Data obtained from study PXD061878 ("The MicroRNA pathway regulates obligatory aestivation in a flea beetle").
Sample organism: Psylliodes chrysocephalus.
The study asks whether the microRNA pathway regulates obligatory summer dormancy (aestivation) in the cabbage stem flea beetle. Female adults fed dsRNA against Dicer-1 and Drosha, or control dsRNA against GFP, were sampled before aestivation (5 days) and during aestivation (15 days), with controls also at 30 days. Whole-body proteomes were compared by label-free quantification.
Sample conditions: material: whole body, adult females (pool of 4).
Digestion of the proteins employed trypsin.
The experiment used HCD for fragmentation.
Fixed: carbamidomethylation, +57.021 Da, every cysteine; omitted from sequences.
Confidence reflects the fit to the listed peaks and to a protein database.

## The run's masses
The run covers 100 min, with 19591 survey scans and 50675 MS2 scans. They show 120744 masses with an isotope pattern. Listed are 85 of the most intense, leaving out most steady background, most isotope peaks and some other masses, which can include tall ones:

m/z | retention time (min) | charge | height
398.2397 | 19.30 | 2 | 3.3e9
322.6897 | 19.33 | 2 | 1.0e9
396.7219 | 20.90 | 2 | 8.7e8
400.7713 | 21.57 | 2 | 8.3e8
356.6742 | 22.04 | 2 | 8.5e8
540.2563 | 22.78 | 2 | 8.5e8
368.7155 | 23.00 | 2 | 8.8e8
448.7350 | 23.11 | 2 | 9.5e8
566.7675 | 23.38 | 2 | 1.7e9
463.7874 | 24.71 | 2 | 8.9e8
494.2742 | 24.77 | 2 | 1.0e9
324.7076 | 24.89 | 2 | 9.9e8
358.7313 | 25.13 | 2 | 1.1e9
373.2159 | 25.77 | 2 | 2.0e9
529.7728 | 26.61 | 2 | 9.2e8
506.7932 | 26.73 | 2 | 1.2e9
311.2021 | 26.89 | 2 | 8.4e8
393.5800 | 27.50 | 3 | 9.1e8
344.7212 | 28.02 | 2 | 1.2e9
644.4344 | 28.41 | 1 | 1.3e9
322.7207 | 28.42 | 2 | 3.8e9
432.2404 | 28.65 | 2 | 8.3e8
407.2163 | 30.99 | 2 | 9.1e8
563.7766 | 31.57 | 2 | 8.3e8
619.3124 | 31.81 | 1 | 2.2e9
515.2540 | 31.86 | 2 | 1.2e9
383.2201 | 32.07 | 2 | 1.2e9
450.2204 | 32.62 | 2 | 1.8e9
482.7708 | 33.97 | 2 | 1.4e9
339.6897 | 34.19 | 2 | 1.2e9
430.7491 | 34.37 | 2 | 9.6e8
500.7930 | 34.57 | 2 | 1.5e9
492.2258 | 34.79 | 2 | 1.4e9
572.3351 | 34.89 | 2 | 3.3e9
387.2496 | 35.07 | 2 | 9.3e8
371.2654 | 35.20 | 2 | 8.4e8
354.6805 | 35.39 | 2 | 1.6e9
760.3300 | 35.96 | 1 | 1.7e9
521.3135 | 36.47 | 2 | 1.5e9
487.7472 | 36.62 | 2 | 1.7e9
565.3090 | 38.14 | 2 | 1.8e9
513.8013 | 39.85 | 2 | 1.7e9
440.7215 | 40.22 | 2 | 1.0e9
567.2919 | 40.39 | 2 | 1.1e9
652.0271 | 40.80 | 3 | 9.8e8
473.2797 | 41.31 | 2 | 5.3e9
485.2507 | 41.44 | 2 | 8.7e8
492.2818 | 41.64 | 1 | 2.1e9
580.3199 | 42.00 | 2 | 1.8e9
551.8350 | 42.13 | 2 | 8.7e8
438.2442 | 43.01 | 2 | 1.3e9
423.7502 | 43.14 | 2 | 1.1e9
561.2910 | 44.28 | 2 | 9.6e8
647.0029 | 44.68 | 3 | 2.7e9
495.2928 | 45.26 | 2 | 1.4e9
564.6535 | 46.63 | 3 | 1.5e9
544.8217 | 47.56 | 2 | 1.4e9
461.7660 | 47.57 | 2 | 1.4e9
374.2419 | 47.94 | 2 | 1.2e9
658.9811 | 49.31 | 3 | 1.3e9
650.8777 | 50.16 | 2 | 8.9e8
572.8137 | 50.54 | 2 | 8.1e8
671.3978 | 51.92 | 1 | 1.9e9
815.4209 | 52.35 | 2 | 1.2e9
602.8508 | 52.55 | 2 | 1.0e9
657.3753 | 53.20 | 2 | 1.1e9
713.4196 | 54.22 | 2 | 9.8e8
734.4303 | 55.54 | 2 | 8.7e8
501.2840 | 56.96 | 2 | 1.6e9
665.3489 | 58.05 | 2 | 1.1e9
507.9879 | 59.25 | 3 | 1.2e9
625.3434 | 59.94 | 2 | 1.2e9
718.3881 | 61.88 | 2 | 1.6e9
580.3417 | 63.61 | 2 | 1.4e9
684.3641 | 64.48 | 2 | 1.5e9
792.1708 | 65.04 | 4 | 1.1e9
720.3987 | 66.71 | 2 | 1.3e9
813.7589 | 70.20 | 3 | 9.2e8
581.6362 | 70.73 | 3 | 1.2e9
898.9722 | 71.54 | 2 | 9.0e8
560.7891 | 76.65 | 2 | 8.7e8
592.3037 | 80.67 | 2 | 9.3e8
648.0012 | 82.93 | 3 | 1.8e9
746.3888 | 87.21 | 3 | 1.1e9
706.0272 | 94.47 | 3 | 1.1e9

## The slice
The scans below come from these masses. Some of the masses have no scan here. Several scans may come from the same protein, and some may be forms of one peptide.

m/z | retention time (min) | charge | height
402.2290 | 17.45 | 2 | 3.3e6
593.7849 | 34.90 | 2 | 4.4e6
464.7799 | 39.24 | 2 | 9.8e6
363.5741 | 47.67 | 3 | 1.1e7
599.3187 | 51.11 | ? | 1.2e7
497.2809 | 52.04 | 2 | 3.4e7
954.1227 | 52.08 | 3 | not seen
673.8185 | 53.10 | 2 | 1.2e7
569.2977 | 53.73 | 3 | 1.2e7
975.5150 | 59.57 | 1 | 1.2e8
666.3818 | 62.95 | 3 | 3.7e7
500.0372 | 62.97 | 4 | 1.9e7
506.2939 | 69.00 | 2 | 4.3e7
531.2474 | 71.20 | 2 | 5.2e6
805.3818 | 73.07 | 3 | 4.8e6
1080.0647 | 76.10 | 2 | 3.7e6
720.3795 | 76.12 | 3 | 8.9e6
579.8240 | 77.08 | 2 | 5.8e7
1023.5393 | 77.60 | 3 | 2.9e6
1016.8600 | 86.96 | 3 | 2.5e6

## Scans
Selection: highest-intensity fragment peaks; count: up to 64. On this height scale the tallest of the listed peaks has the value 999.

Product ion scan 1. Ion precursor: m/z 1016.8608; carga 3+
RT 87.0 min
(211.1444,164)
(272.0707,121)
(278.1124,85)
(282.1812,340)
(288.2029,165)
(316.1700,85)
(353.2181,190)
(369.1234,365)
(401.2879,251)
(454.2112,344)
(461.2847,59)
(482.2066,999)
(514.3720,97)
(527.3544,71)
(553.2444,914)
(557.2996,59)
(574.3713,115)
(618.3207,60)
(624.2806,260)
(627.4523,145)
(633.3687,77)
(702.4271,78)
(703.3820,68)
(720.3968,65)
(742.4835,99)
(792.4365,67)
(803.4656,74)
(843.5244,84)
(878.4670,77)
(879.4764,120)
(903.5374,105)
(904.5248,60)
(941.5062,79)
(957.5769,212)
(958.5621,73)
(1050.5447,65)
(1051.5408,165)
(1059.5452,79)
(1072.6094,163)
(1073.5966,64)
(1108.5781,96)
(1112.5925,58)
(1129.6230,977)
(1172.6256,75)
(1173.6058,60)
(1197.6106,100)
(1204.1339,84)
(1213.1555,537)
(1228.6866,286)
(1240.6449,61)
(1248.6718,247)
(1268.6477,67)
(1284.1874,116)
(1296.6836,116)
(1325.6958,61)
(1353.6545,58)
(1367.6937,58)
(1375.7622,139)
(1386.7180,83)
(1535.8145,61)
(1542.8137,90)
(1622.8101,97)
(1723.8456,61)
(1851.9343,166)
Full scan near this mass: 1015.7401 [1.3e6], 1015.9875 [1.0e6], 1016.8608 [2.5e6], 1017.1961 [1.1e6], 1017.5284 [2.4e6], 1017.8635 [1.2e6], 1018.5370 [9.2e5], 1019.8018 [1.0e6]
Ion assignments:
ion	m/z
y2	288.2029
y3	401.2879
y4	514.3720
y5	627.4523
y6	742.4835
y7	843.5244
y8	957.5769
y9	1072.6094
y10	1129.6230
y11	1228.6866
y12	1375.7622
y14	1622.8101
y17	1851.9343
y19²⁺	1051.5408
y22²⁺	1213.1555
y23²⁺	1248.6718
y24²⁺	1284.1874
b2	272.0707
b3	369.1234
b4	482.2066
b5	553.2444
b6	624.2806
b13	1325.6958
y10-NH3	1112.5925
y22-H2O²⁺	1204.1339
a4	454.2112
int PL	211.1444
int PLA	282.1812
int PLAA	353.2181
int PIIH	461.2847
int PIIHL	574.3713
Shortlist:
#1 [Gln->pyro-Glu]-QCPLAAPIIHLGATSCFVGDNTDLIILR - near certain

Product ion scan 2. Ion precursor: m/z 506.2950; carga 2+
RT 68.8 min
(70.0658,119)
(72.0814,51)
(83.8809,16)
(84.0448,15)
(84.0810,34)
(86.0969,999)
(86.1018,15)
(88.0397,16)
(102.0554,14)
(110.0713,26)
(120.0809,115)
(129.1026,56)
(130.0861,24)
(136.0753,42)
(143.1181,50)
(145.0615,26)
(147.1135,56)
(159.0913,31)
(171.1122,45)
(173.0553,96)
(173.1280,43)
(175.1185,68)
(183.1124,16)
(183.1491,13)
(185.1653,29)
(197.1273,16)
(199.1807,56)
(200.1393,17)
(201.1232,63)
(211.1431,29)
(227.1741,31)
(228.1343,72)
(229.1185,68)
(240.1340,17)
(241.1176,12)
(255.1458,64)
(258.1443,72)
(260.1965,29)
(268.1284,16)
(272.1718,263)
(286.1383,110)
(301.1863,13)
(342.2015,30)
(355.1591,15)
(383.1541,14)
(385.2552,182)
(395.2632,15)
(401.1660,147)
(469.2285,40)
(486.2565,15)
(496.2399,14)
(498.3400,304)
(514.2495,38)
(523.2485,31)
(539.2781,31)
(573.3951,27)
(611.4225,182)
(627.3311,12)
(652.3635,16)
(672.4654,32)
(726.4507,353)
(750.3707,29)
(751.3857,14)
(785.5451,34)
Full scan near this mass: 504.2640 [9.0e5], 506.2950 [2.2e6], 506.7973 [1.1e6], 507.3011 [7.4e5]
Ion assignments:
ion	m/z
y1	175.1185
y2	272.1718
y3	385.2552
y4	498.3400
y5	611.4225
y6	726.4507
b2	173.0553
b3	286.1383
b4	401.1660
b5	514.2495
b6	627.3311
y2-NH3	255.1458
b3-H2O	268.1284
b4-H2O	383.1541
b5-H2O	496.2399
a1	88.0397
a2	145.0615
a3	258.1443
a5	486.2565
int GL-CO	143.1181
int GL	171.1122
int IP-CO	183.1491
int LL-CO	199.1807
int LD-CO	201.1232
int IP	211.1431
int LL	227.1741
int LD	229.1185
int LDL	342.2015
P immonium	70.0658
L/I immonium	86.0969
Shortlist:
#1 DGLDLLIPR - near certain

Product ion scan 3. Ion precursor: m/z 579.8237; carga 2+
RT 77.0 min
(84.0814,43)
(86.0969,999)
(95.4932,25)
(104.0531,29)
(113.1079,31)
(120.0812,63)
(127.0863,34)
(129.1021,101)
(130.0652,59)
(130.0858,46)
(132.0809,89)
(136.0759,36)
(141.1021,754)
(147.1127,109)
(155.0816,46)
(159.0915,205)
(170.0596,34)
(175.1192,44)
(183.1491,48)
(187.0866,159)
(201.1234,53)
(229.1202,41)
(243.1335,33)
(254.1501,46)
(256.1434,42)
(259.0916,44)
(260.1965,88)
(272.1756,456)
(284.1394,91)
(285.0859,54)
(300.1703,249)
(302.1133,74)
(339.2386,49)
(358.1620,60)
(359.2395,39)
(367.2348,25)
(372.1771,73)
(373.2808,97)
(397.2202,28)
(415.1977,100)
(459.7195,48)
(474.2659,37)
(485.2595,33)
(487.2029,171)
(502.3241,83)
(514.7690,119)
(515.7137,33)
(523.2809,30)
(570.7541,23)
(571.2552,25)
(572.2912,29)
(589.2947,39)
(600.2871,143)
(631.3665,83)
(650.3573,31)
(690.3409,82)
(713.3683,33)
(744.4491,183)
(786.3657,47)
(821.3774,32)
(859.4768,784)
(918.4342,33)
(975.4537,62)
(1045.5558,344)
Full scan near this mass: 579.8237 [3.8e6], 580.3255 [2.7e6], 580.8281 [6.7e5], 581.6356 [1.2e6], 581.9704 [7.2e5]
Ion assignments:
ion	m/z
y1	147.1127
y2	260.1965
y3	373.2808
y4	502.3241
y5	631.3665
y6	744.4491
y7	859.4768
y8	1045.5558
y8²⁺	523.2809
b2	300.1703
b3	415.1977
b6	786.3657
y1-H2O	129.1021
y1-NH3	130.0858
y8-NH3²⁺	514.7690
a2	272.1756
int DL-CO	201.1234
int DL	229.1202
int LE	243.1335
int EE	259.0916
int WD	302.1133
int DLE	358.1620
int LEE	372.1771
int LEEL	485.2595
int DLEE	487.2029
K-NH3 immonium	84.0814
L/I immonium	86.0969
W immonium	159.0915
Shortlist:
#1 IWDLEELLK - near certain

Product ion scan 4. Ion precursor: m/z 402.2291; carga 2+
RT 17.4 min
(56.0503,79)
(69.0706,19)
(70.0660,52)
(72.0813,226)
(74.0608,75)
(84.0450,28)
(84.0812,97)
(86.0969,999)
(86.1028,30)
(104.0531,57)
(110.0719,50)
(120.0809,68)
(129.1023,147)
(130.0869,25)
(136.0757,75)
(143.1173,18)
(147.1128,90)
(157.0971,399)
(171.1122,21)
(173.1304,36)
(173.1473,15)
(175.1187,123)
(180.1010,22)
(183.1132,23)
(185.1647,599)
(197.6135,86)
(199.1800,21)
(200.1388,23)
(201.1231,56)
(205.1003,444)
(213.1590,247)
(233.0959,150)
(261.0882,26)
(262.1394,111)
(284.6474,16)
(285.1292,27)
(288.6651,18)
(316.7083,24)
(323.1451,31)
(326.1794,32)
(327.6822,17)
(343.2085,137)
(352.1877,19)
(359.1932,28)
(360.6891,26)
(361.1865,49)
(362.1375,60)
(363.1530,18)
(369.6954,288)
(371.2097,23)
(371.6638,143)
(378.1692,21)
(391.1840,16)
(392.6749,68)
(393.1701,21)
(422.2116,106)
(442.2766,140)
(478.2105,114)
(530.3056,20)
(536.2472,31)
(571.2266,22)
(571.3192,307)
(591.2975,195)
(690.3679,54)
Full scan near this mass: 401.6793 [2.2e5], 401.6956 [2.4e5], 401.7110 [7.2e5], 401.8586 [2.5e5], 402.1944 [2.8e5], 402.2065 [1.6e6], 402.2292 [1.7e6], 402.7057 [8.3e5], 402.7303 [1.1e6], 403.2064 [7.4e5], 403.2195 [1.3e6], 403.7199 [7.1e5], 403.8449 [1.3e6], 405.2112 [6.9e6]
Ion assignments:
ion	m/z
y1	147.1128
y2	262.1394
y3	391.1840
y4	478.2105
y5	591.2975
y6	690.3679
b2	213.1590
y1-H2O	129.1023
y1-NH3	130.0869
a2	185.1647
int IS-H2O	183.1132
int IS	201.1231
V immonium	72.0813
E-H2O immonium	84.0450
K-NH3 immonium	84.0812
L/I immonium	86.0969
Shortlist:
#1 IVISEDK - near certain

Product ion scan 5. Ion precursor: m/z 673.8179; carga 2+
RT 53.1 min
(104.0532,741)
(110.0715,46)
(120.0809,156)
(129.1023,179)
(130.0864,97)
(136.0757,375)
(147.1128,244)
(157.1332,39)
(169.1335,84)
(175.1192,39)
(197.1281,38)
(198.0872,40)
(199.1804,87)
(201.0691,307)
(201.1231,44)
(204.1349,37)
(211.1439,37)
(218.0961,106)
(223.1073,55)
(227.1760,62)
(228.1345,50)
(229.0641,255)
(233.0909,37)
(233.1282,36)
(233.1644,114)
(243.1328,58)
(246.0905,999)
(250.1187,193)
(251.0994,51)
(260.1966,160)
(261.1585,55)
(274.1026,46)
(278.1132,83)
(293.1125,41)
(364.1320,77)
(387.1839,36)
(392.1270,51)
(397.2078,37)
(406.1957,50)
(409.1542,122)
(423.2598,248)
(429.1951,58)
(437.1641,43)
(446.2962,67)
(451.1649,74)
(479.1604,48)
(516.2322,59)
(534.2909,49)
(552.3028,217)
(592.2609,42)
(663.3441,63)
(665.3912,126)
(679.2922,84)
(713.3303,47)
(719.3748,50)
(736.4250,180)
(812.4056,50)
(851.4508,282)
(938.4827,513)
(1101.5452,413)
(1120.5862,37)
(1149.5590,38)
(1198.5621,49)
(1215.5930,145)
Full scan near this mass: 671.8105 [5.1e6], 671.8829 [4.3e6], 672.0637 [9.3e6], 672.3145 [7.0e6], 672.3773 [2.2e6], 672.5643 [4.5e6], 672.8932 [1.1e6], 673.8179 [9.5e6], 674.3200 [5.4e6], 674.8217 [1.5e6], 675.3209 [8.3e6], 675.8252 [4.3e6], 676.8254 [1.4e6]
Ion assignments:
ion	m/z
y1	147.1128
y2	260.1966
y3	423.2598
y4	552.3028
y5	665.3912
y6	736.4250
y7	851.4508
y8	938.4827
y9	1101.5452
y10	1215.5930
b2	246.0905
b3	409.1542
y1-H2O	129.1023
y1-NH3	130.0864
y4-H2O	534.2909
y10-NH3	1198.5621
b2-NH3	229.0641
b3-NH3	392.1270
b4-NH3	479.1604
a2	218.0961
int IE	243.1328
int NY-CO	250.1187
int SDA	274.1026
int NY	278.1132
int EY	293.1125
int IEY	406.1957
int DAIE	429.1951
int YSDA	437.1641
M immonium	104.0532
Y immonium	136.0757
Shortlist:
#1 MNYSDAIEYLK - near certain

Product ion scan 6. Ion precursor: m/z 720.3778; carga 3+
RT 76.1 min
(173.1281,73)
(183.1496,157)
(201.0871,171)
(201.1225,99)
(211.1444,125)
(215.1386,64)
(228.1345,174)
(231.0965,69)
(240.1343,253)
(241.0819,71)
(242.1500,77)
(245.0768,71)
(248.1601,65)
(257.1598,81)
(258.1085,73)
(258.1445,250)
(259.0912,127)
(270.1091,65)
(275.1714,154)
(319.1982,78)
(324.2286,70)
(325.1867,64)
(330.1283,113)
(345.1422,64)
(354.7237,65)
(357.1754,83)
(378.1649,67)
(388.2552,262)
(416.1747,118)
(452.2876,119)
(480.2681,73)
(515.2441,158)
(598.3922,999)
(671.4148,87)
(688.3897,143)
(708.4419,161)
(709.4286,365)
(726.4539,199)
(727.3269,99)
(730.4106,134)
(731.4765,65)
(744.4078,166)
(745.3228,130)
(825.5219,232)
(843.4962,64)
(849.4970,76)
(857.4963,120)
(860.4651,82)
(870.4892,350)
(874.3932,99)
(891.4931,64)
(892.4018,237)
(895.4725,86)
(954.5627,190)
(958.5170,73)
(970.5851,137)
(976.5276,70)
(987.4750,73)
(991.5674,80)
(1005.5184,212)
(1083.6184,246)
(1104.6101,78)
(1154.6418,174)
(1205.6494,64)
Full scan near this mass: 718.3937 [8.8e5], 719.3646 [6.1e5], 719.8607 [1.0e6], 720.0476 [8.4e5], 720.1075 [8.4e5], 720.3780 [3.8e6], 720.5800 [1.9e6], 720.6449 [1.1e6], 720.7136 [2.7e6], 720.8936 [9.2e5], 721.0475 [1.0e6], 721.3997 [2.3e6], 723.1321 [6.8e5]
Ion assignments:
ion	m/z
y2	275.1714
y3	388.2552
y5	598.3922
y6	726.4539
y7	825.5219
y8	954.5627
y9	1083.6184
y10	1154.6418
b4	416.1747
b5	515.2441
b7	745.3228
b8	892.4018
y2-H2O	257.1598
y2-NH3	258.1445
y6-NH3	709.4286
b3-H2O	270.1091
b7-H2O	727.3269
b8-H2O	874.3932
b9-H2O	987.4750
int VT-CO	173.1281
int PI-CO	183.1496
int AE	201.0871
int VT	201.1225
int PI	211.1444
int QV	228.1345
int TE	231.0965
int EE-H2O	241.0819
int LQ	242.1500
int EQ	258.1085
int EE	259.0912
int PIL	324.2286
int VQP	325.1867
int AEE	330.1283
int SEQ	345.1422
int EQV	357.1754
int TEF	378.1649
int QPIL	452.2876
Shortlist:
#1 ASEQVTEFLAEEVQPILQK - near certain

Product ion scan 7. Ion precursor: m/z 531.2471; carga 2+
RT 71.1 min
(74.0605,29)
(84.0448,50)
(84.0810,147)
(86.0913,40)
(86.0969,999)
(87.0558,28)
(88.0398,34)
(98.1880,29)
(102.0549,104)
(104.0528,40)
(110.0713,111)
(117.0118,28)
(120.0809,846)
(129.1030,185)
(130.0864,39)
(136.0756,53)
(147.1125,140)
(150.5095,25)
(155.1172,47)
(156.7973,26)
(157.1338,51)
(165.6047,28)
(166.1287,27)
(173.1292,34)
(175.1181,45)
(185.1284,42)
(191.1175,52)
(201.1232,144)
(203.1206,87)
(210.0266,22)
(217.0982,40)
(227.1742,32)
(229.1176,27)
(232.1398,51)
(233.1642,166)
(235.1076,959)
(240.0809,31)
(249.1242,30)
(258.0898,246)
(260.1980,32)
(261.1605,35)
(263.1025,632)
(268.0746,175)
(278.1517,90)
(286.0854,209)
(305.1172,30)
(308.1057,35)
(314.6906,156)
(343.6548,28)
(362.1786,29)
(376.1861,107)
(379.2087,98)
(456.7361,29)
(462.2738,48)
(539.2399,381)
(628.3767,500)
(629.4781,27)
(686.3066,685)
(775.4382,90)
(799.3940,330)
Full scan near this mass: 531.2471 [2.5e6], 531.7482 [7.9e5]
Ion assignments:
ion	m/z
y1	175.1181
y2	232.1398
y3	379.2087
y4	539.2399
y5	686.3066
y5²⁺	343.6548
y6	799.3940
b2	263.1025
b3	376.1861
y3-NH3	362.1786
a1	88.0398
a2	235.1076
int FL-CO	233.1642
int FL	261.1605
int FC	308.1057
L/I immonium	86.0969
F immonium	120.0809
Shortlist:
#1 DFLFCFGR - near certain

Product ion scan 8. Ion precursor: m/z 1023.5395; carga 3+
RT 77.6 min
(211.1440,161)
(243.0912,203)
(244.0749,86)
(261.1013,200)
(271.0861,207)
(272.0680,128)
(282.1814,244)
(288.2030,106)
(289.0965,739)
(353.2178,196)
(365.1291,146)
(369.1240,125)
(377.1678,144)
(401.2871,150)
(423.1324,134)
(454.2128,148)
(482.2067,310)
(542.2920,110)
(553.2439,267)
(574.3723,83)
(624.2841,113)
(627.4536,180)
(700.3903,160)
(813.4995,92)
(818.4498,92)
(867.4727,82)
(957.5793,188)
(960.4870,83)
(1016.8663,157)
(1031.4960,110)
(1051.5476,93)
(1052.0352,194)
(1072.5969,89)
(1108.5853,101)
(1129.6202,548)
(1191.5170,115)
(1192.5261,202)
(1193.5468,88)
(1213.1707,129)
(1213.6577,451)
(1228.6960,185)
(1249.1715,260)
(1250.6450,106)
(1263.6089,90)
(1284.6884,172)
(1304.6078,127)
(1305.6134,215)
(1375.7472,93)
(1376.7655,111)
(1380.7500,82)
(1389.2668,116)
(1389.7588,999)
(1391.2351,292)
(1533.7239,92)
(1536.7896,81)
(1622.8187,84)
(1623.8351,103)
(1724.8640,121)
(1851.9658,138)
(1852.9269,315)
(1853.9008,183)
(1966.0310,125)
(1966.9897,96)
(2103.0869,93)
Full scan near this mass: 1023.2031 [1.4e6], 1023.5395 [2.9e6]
Ion assignments:
ion	m/z
y2	288.2030
y3	401.2871
y5	627.4536
y8	957.5793
y9	1072.5969
y10	1129.6202
y11	1228.6960
y12	1375.7472
y14	1622.8187
y19²⁺	1051.5476
y26²⁺	1389.2668
b2	289.0965
y26-NH3²⁺	1380.7500
b2-H2O	271.0861
b2-NH3	272.0680
b3-NH3	369.1240
b4-NH3	482.2067
b5-NH3	553.2439
b6-NH3	624.2841
b10-H2O²⁺	542.2920
b18-NH3²⁺	960.4870
a2	261.1013
precursor-NH3³⁺	1016.8663
int PLA	282.1814
int PLAA	353.2178
int PIIHL	574.3723
y26²⁺ isotope	1389.7588
y14 isotope	1623.8351
Shortlist:
#1 QCPLAAPIIHLGATSCFVGDNTDLIILR picked at isotope +3 - very likely

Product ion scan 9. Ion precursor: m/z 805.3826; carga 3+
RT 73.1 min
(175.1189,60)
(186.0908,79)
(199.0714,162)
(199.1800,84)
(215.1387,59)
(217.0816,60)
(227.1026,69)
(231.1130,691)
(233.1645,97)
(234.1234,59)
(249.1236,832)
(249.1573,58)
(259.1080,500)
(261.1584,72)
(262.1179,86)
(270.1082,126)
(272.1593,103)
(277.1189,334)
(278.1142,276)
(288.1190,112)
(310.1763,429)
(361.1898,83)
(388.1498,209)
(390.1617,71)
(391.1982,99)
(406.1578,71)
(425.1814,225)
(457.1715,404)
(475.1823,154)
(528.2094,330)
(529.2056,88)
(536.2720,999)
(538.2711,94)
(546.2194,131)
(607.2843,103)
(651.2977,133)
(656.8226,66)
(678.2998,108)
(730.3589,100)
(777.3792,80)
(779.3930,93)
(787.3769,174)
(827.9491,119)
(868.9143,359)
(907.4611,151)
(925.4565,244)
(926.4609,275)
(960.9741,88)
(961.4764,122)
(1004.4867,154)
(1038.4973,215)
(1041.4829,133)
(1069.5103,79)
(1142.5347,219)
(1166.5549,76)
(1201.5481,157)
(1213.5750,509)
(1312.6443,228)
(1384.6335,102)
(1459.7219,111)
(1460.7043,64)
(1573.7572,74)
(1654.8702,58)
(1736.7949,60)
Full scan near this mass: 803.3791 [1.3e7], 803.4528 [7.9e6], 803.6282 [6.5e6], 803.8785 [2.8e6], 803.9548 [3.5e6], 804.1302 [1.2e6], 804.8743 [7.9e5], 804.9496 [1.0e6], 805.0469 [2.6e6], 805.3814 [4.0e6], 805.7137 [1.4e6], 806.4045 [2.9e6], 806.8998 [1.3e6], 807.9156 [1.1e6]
Ion assignments:
ion	m/z
y2	310.1763
y4	536.2720
y5	651.2977
y6	779.3930
y7	926.4609
y8	1041.4829
y9	1142.5347
y10	1213.5750
y10²⁺	607.2843
y11	1312.6443
y11²⁺	656.8226
y12	1459.7219
y12²⁺	730.3589
y13	1573.7572
y13²⁺	787.3769
y14	1736.7949
y14²⁺	868.9143
y15²⁺	925.4565
y16²⁺	960.9741
y17²⁺	1004.4867
b2	277.1189
b3	406.1578
b2-H2O	259.1080
b3-H2O	388.1498
b4-H2O	475.1823
b5-H2O	546.2194
a2	249.1236
int ES-H2O	199.0714
int ES	217.0816
int PE	227.1026
int NF-CO	234.1234
int NF	262.1179
int ESA-H2O	270.1082
int SAI	272.1593
int YN	278.1142
int ESA	288.1190
int NFV	361.1898
int IYN	391.1982
int YNF	425.1814
y16²⁺ isotope	961.4764
Shortlist:
#1 EFESAIYNFVATDFKDPEYK picked at isotope +1 - near certain

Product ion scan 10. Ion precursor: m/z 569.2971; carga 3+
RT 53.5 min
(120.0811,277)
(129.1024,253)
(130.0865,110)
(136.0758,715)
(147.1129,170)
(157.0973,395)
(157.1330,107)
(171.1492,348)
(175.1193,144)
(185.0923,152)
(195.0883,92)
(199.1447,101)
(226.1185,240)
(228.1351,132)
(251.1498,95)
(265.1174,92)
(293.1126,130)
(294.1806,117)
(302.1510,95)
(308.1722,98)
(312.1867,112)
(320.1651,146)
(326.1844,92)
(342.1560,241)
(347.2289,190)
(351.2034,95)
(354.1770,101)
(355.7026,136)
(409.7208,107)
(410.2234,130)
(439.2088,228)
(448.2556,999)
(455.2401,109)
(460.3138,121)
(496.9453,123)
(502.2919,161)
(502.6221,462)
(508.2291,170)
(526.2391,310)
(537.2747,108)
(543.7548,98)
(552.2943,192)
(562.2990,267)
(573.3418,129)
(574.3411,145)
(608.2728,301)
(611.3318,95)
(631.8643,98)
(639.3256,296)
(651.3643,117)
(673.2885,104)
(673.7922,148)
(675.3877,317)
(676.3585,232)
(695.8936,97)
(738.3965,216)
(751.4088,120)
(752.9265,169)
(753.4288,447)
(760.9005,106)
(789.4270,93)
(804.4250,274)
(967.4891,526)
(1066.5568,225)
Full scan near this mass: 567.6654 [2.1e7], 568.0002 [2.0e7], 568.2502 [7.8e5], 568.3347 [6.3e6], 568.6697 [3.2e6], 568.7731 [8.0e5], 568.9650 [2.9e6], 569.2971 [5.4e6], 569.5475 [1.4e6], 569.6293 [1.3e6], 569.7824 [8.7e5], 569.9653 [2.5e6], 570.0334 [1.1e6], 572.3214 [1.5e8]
Ion assignments:
ion	m/z
y1	147.1129
y2	294.1806
y3	351.2034
y4	448.2556
y5	562.2990
y6	675.3877
y7	804.4250
y8	967.4891
y9	1066.5568
y13²⁺	760.9005
b2	185.0923
b5	526.2391
b6	639.3256
b6²⁺	320.1651
b7	738.3965
y1-H2O	129.1024
y1-NH3	130.0865
b5-H2O	508.2291
a2	157.0973
a6	611.3318
int GH	195.0883
int LN	228.1351
int HI	251.1498
int YE-CO	265.1174
int YE	293.1126
int PFG	302.1510
int GHI	308.1722
int FGH	342.1560
int PFGH	439.2088
int FGHI	455.2401
int PFGHI	552.2943
int PFGHIV	651.3643
F immonium	120.0811
Y immonium	136.0758
Shortlist:
#1 SPFGHIVYELNPGFK picked at isotope +1 - near certain

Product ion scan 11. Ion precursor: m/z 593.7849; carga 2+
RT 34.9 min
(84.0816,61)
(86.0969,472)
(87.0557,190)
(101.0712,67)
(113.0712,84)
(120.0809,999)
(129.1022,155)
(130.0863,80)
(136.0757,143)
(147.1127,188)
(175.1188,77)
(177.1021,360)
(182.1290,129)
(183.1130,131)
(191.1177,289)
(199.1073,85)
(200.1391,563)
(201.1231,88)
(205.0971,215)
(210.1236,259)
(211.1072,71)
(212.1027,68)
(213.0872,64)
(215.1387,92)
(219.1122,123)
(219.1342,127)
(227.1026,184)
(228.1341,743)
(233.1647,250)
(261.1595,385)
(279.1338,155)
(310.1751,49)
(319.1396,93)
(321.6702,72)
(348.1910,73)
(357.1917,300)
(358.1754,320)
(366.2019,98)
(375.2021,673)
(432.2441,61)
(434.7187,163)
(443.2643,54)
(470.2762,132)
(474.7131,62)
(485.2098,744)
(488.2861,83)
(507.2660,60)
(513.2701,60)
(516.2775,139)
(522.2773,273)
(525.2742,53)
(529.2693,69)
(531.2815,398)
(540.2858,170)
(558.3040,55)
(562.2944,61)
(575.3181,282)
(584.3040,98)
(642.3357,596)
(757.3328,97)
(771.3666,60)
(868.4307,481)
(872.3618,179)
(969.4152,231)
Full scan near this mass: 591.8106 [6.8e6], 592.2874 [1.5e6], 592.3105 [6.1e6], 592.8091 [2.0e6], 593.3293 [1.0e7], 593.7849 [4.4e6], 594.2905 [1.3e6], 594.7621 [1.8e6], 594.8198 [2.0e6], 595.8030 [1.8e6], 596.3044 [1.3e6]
Ion assignments:
ion	m/z
y1	175.1188
y5	642.3357
y5²⁺	321.6702
y7	868.4307
y7²⁺	434.7187
b2	205.0971
b3	319.1396
a2	177.1021
N immonium	87.0557
F immonium	120.0809
Shortlist:
#1 GFNPEPSPWR - near certain

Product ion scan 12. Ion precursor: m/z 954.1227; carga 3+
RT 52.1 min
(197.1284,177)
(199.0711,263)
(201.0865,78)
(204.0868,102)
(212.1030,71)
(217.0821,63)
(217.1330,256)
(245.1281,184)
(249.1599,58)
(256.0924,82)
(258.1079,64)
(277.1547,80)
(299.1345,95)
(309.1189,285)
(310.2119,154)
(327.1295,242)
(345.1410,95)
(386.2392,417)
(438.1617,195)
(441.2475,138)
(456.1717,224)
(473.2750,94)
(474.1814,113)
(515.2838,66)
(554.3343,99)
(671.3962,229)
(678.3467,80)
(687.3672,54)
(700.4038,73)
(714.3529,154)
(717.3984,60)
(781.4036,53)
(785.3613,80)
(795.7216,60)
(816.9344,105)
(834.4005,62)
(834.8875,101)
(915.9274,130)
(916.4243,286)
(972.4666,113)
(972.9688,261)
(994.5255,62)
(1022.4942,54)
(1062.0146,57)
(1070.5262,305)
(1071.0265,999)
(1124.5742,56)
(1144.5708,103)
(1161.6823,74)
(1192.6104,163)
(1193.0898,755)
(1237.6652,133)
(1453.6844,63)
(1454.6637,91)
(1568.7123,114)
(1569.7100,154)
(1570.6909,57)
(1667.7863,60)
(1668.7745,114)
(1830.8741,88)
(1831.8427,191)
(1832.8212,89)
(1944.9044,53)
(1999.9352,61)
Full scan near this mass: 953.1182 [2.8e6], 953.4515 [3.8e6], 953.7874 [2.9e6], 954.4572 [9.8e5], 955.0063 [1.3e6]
Ion assignments:
ion	m/z
y4	386.2392
y5	515.2838
y6	678.3467
y9	994.5255
y13	1454.6637
y14	1569.7100
y14²⁺	785.3613
y15	1668.7745
y15²⁺	834.8875
y16	1831.8427
y16²⁺	916.4243
y17	1944.9044
y17²⁺	972.9688
y18²⁺	1022.4942
y19²⁺	1071.0265
y20²⁺	1144.5708
y21²⁺	1193.0898
b2	201.0865
b3	258.1079
b4	345.1410
b5	474.1814
y19-H2O²⁺	1062.0146
b4-H2O	327.1295
b5-H2O	456.1717
int PV	197.1284
int SE-H2O	199.0711
int SE	217.0821
int PF-CO	217.1330
int PF	245.1281
int IY-CO	249.1599
int IY	277.1547
int PVI	310.2119
int PVIY	473.2750
int PFPVI	554.3343
int PFPVIY	717.3984
Shortlist:
#1 EAGSEPFPVIYVDSN[Deamidated]EESTKYEPAAK picked at isotope +2 - very likely

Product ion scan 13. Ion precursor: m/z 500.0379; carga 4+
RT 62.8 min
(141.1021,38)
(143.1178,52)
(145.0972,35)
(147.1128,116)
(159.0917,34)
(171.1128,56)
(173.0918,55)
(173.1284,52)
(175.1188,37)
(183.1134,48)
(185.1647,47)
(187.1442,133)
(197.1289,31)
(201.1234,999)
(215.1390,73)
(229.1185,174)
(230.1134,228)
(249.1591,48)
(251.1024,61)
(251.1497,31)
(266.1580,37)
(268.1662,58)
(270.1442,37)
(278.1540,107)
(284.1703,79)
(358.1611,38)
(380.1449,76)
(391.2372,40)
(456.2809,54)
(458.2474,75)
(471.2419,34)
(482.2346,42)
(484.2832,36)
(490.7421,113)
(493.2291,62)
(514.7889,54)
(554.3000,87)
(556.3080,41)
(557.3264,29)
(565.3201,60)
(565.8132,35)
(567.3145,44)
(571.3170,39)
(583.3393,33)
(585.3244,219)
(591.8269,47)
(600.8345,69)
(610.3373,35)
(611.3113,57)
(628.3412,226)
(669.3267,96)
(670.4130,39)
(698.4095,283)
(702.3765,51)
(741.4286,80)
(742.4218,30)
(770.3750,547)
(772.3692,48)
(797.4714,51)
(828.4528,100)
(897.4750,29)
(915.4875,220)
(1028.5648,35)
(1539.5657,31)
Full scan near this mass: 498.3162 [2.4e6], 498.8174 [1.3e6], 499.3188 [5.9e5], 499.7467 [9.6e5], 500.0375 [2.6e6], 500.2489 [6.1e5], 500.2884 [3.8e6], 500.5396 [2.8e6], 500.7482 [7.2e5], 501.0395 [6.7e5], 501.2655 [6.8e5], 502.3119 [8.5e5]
Ion assignments:
ion	m/z
y1	147.1128
y2	284.1703
y4	484.2832
y5	571.3170
y6	628.3412
y7	741.4286
y8	828.4528
y9	915.4875
y9²⁺	458.2474
y10	1028.5648
y10²⁺	514.7889
y11²⁺	565.3201
y12²⁺	600.8345
b4	456.2809
b5	585.3244
b6	698.4095
b7	797.4714
y2-H2O	266.1580
y5-NH3	554.3000
y6-H2O	610.3373
y6-NH3	611.3113
y9-H2O	897.4750
y11-H2O²⁺	556.3080
y12-H2O²⁺	591.8269
b5-H2O	567.3145
a5	557.3264
a6	670.4130
int DLE	358.1611
int DLEI	471.2419
Shortlist:
#1 KVDLEIVATLSSLGSSIHK - near certain

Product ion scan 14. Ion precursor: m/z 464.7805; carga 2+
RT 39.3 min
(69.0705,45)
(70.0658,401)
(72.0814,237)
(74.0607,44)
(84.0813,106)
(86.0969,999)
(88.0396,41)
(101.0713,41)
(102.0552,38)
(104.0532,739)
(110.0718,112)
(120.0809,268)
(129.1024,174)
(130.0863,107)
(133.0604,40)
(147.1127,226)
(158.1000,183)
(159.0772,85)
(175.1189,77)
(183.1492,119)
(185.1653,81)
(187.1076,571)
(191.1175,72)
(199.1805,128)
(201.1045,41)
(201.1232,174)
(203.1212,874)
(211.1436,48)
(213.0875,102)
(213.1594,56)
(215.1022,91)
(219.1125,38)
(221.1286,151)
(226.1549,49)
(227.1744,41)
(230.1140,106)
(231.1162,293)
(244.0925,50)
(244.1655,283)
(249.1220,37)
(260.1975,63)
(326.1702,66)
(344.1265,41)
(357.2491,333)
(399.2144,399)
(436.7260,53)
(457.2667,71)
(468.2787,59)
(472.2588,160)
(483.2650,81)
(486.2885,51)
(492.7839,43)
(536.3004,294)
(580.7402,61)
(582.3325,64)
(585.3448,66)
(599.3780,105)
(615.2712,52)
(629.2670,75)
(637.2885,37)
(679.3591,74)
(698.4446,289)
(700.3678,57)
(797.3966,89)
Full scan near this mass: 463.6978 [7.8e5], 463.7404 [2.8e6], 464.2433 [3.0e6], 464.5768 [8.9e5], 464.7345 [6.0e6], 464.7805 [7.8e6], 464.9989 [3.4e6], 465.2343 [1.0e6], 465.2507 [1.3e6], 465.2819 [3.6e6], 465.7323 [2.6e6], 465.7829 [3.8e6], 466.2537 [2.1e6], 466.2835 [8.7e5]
Ion assignments:
ion	m/z
y1	147.1127
y2	260.1975
y3	357.2491
y4	486.2885
y5	599.3780
y6	698.4446
b2	231.1162
y1-H2O	129.1024
y1-NH3	130.0863
y4-H2O	468.2787
a2	203.1212
int PL-CO	183.1492
int VL-CO	185.1653
int PL	211.1436
int VL	213.1594
P immonium	70.0658
V immonium	72.0814
K-NH3 immonium	84.0813
L/I immonium	86.0969
E immonium	102.0552
M immonium	104.0532
Shortlist:
#1 MVVLEPLK - near certain

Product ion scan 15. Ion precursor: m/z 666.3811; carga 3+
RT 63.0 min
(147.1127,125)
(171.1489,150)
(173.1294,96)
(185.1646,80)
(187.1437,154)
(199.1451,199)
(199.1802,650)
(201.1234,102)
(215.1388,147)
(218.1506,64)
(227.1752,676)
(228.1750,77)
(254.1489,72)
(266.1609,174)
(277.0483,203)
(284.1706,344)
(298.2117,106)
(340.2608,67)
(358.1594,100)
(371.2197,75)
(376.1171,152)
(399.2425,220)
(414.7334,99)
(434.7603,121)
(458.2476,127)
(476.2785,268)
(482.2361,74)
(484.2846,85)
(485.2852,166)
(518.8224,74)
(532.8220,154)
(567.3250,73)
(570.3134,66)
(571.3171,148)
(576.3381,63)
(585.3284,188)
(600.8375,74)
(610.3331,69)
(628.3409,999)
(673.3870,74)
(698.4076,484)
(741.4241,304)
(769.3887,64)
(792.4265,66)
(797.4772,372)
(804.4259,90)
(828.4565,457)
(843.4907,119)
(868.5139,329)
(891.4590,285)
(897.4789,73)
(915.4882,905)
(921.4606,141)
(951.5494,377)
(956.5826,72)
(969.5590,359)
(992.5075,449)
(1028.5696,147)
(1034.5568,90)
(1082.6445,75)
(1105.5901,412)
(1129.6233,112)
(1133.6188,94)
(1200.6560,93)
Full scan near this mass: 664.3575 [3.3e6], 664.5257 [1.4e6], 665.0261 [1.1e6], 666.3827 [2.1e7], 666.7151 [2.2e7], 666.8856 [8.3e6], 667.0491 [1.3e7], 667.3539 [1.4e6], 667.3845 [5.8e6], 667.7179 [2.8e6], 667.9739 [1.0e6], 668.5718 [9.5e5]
The same neutral mass as scan 13, at another charge and at about the same time. Shared peaks include scan 13's y5, y6, y7, y8, y9, y9²⁺, y10 and y12²⁺.
Ion assignments:
ion	m/z
y1	147.1127
y2	284.1706
y4	484.2846
y5	571.3171
y6	628.3409
y7	741.4241
y7²⁺	371.2197
y8	828.4565
y8²⁺	414.7334
y9	915.4882
y9²⁺	458.2476
y10	1028.5696
y11	1129.6233
y12	1200.6560
y12²⁺	600.8375
b5	585.3284
b6	698.4076
b7	797.4772
b7²⁺	399.2425
b8	868.5139
b8²⁺	434.7603
b9	969.5590
b9²⁺	485.2852
b10	1082.6445
y2-H2O	266.1609
y6-H2O	610.3331
y9-H2O	897.4789
b9-H2O	951.5494
b9-H2O²⁺	476.2785
b10-H2O²⁺	532.8220
b11-H2O²⁺	576.3381
b16-NH3²⁺	792.4265
int LS-CO	173.1294
int TL-CO	187.1437
int LS	201.1234
int TL	215.1388
int DLE	358.1594
Shortlist:
#1 KVDLEIVATLSSLGSSIHK - near certain
Probably co-isolated: ILLTSMNDLLAK (2+), giving y2 218.1506, b2 227.1752, b3 340.2608, y6 673.3870, y7 804.4259, y8 891.4590, y9 992.5075, y10 1105.5901

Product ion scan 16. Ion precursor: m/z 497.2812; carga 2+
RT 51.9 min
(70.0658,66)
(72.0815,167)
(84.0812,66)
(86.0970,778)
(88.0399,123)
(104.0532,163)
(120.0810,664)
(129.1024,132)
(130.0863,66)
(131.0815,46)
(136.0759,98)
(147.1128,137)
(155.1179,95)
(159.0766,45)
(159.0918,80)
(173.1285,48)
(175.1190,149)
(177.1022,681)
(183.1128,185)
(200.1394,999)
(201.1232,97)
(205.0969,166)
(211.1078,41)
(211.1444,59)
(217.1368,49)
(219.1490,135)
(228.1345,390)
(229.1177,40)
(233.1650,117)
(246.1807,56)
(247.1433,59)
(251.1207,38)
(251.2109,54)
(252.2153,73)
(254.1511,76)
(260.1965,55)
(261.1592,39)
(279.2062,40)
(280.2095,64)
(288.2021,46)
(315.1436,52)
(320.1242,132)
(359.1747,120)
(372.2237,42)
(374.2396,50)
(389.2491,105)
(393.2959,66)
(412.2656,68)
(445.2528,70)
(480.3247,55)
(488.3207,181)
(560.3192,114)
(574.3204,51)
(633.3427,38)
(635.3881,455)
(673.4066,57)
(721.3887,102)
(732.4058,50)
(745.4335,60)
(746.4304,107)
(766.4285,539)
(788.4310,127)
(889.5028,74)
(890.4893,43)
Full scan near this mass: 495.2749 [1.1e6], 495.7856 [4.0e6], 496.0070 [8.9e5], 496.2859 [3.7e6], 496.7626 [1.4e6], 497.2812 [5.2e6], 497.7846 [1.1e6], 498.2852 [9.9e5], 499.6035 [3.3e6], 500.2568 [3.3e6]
Ion assignments:
ion	m/z
y1	175.1190
y2	288.2021
y3	389.2491
y4	488.3207
y5	635.3881
y6	766.4285
b2	228.1345
b3	359.1747
y3-NH3	372.2237
b2-NH3	211.1078
a2	200.1394
int VT-CO	173.1285
int VT-H2O	183.1128
int VT	201.1232
int FV-CO	219.1490
int FV	247.1433
V immonium	72.0815
L/I immonium	86.0970
M immonium	104.0532
F immonium	120.0810
Shortlist:
#1 NLMFVTLR - near certain

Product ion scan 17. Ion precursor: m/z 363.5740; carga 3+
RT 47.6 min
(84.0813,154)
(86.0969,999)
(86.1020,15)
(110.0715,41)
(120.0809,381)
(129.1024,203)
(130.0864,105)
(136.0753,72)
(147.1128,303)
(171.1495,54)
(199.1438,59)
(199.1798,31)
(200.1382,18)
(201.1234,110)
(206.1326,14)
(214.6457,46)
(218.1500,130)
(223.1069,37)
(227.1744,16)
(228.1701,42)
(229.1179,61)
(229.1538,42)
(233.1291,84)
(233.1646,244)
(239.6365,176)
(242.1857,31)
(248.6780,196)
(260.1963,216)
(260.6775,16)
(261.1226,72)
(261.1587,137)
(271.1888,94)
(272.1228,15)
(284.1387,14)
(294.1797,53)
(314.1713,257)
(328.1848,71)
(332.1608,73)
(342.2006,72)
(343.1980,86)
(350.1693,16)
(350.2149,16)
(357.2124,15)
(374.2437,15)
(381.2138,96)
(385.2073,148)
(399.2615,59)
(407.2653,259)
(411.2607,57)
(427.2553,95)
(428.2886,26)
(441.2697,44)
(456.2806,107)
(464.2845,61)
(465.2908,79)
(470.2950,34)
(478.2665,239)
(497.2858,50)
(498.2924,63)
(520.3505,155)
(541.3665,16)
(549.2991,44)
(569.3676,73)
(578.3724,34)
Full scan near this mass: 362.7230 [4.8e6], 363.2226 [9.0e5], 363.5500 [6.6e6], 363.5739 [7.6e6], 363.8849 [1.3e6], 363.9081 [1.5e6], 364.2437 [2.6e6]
Ion assignments:
ion	m/z
y1	147.1128
y2	260.1963
y3	407.2653
y4	520.3505
y4²⁺	260.6775
b2	228.1701
b3	343.1980
b4	456.2806
b5	569.3676
y1-H2O	129.1024
y1-NH3	130.0864
y2-H2O	242.1857
a4	428.2886
int IL-CO	199.1798
int DI-CO	201.1234
int IL	227.1744
int DI	229.1179
int IF-CO	233.1646
int IF	261.1587
int DIL	342.2006
int KDI	357.2124
int LIF	374.2437
int KDIL	470.2950
K-NH3 immonium	84.0813
L/I immonium	86.0969
F immonium	120.0809
Shortlist:
#1 VKDILIFLK - near certain
Probably co-isolated: VVDLLAPYAK (3+), giving b2 199.1438, y2 218.1500, b3 314.1713, y3 381.2138, b4 427.2553, y4 478.2665, y5 549.2991

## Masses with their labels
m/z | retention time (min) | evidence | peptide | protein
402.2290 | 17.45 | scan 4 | IVISEDK | Asparagine--tRNA ligase, cytoplasmic (A0A9P0D5D8)
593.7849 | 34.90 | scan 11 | GFNPEPSPWR | glutamine--tRNA ligase (A0A9P0D3Q3)
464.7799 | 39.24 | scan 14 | MVVLEPLK | glutamine--tRNA ligase (A0A9P0D3Q3)
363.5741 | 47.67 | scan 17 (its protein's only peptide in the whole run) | VKDILIFLK | CHK kinase-like domain-containing protein (A0A9P0G9L1) (rests on one peptide)
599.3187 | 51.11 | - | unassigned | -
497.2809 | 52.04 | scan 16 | NLMFVTLR | Asparagine--tRNA ligase, cytoplasmic (A0A9P0D5D8)
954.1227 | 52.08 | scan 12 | EAGSEPFPVIYVDSN[Deamidated]EESTKYEPAAK picked at isotope +2 | Asparagine--tRNA ligase, cytoplasmic (A0A9P0D5D8)
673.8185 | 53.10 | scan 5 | MNYSDAIEYLK | Asparagine--tRNA ligase, cytoplasmic (A0A9P0D5D8)
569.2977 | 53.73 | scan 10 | SPFGHIVYELNPGFK picked at isotope +1 | Asparagine--tRNA ligase, cytoplasmic (A0A9P0D5D8)
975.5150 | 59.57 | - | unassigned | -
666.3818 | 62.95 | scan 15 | KVDLEIVATLSSLGSSIHK | Adenylosuccinate lyase (A0A9P0CN10)
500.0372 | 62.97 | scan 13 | KVDLEIVATLSSLGSSIHK | Adenylosuccinate lyase (A0A9P0CN10)
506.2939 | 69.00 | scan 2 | DGLDLLIPR | Adenylosuccinate lyase (A0A9P0CN10)
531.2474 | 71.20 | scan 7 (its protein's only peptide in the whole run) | DFLFCFGR | Uncharacterized protein (A0A9P0GLH8) (rests on one peptide)
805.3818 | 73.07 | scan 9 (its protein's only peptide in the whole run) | EFESAIYNFVATDFKDPEYK picked at isotope +1 | CHK kinase-like domain-containing protein (A0A9P0G9L1) (rests on one peptide)
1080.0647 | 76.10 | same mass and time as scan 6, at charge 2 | ASEQVTEFLAEEVQPILQK | Adenylosuccinate lyase (A0A9P0CN10)
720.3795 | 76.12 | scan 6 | ASEQVTEFLAEEVQPILQK | Adenylosuccinate lyase (A0A9P0CN10)
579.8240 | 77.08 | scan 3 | IWDLEELLK | Asparagine--tRNA ligase, cytoplasmic (A0A9P0D5D8)
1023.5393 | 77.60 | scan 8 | QCPLAAPIIHLGATSCFVGDNTDLIILR picked at isotope +3 | Adenylosuccinate lyase (A0A9P0CN10)
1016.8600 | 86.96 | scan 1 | [Gln->pyro-Glu]-QCPLAAPIIHLGATSCFVGDNTDLIILR | Adenylosuccinate lyase (A0A9P0CN10)

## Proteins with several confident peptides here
- Scans 1, 2, 6, 8, 13 and 15: 4 peptides of Adenylosuccinate lyase (PSYICH_LOCUS4437, A0A9P0CN10). These scans cover residues 99-135, 246-264 and 453-471 of its 486 residues.
- Scans 3, 4, 5, 10, 12 and 16: 6 peptides of Asparagine--tRNA ligase, cytoplasmic (PSYICH_LOCUS12245, A0A9P0D5D8). These scans cover residues 38-63, 104-110, 146-153, 371-385, 394-404 and 482-490 of its 551 residues.
- Scans 9 and 17: 2 peptides of CHK kinase-like domain-containing protein (PSYICH_LOCUS3344, A0A9P0G9L1). These scans cover residues 224-243 and 394-402 of its 409 residues.
- Scans 11 and 14: 2 peptides of glutamine--tRNA ligase (PSYICH_LOCUS13446, A0A9P0D3Q3). These scans cover residues 366-375 and 568-575 of its 772 residues.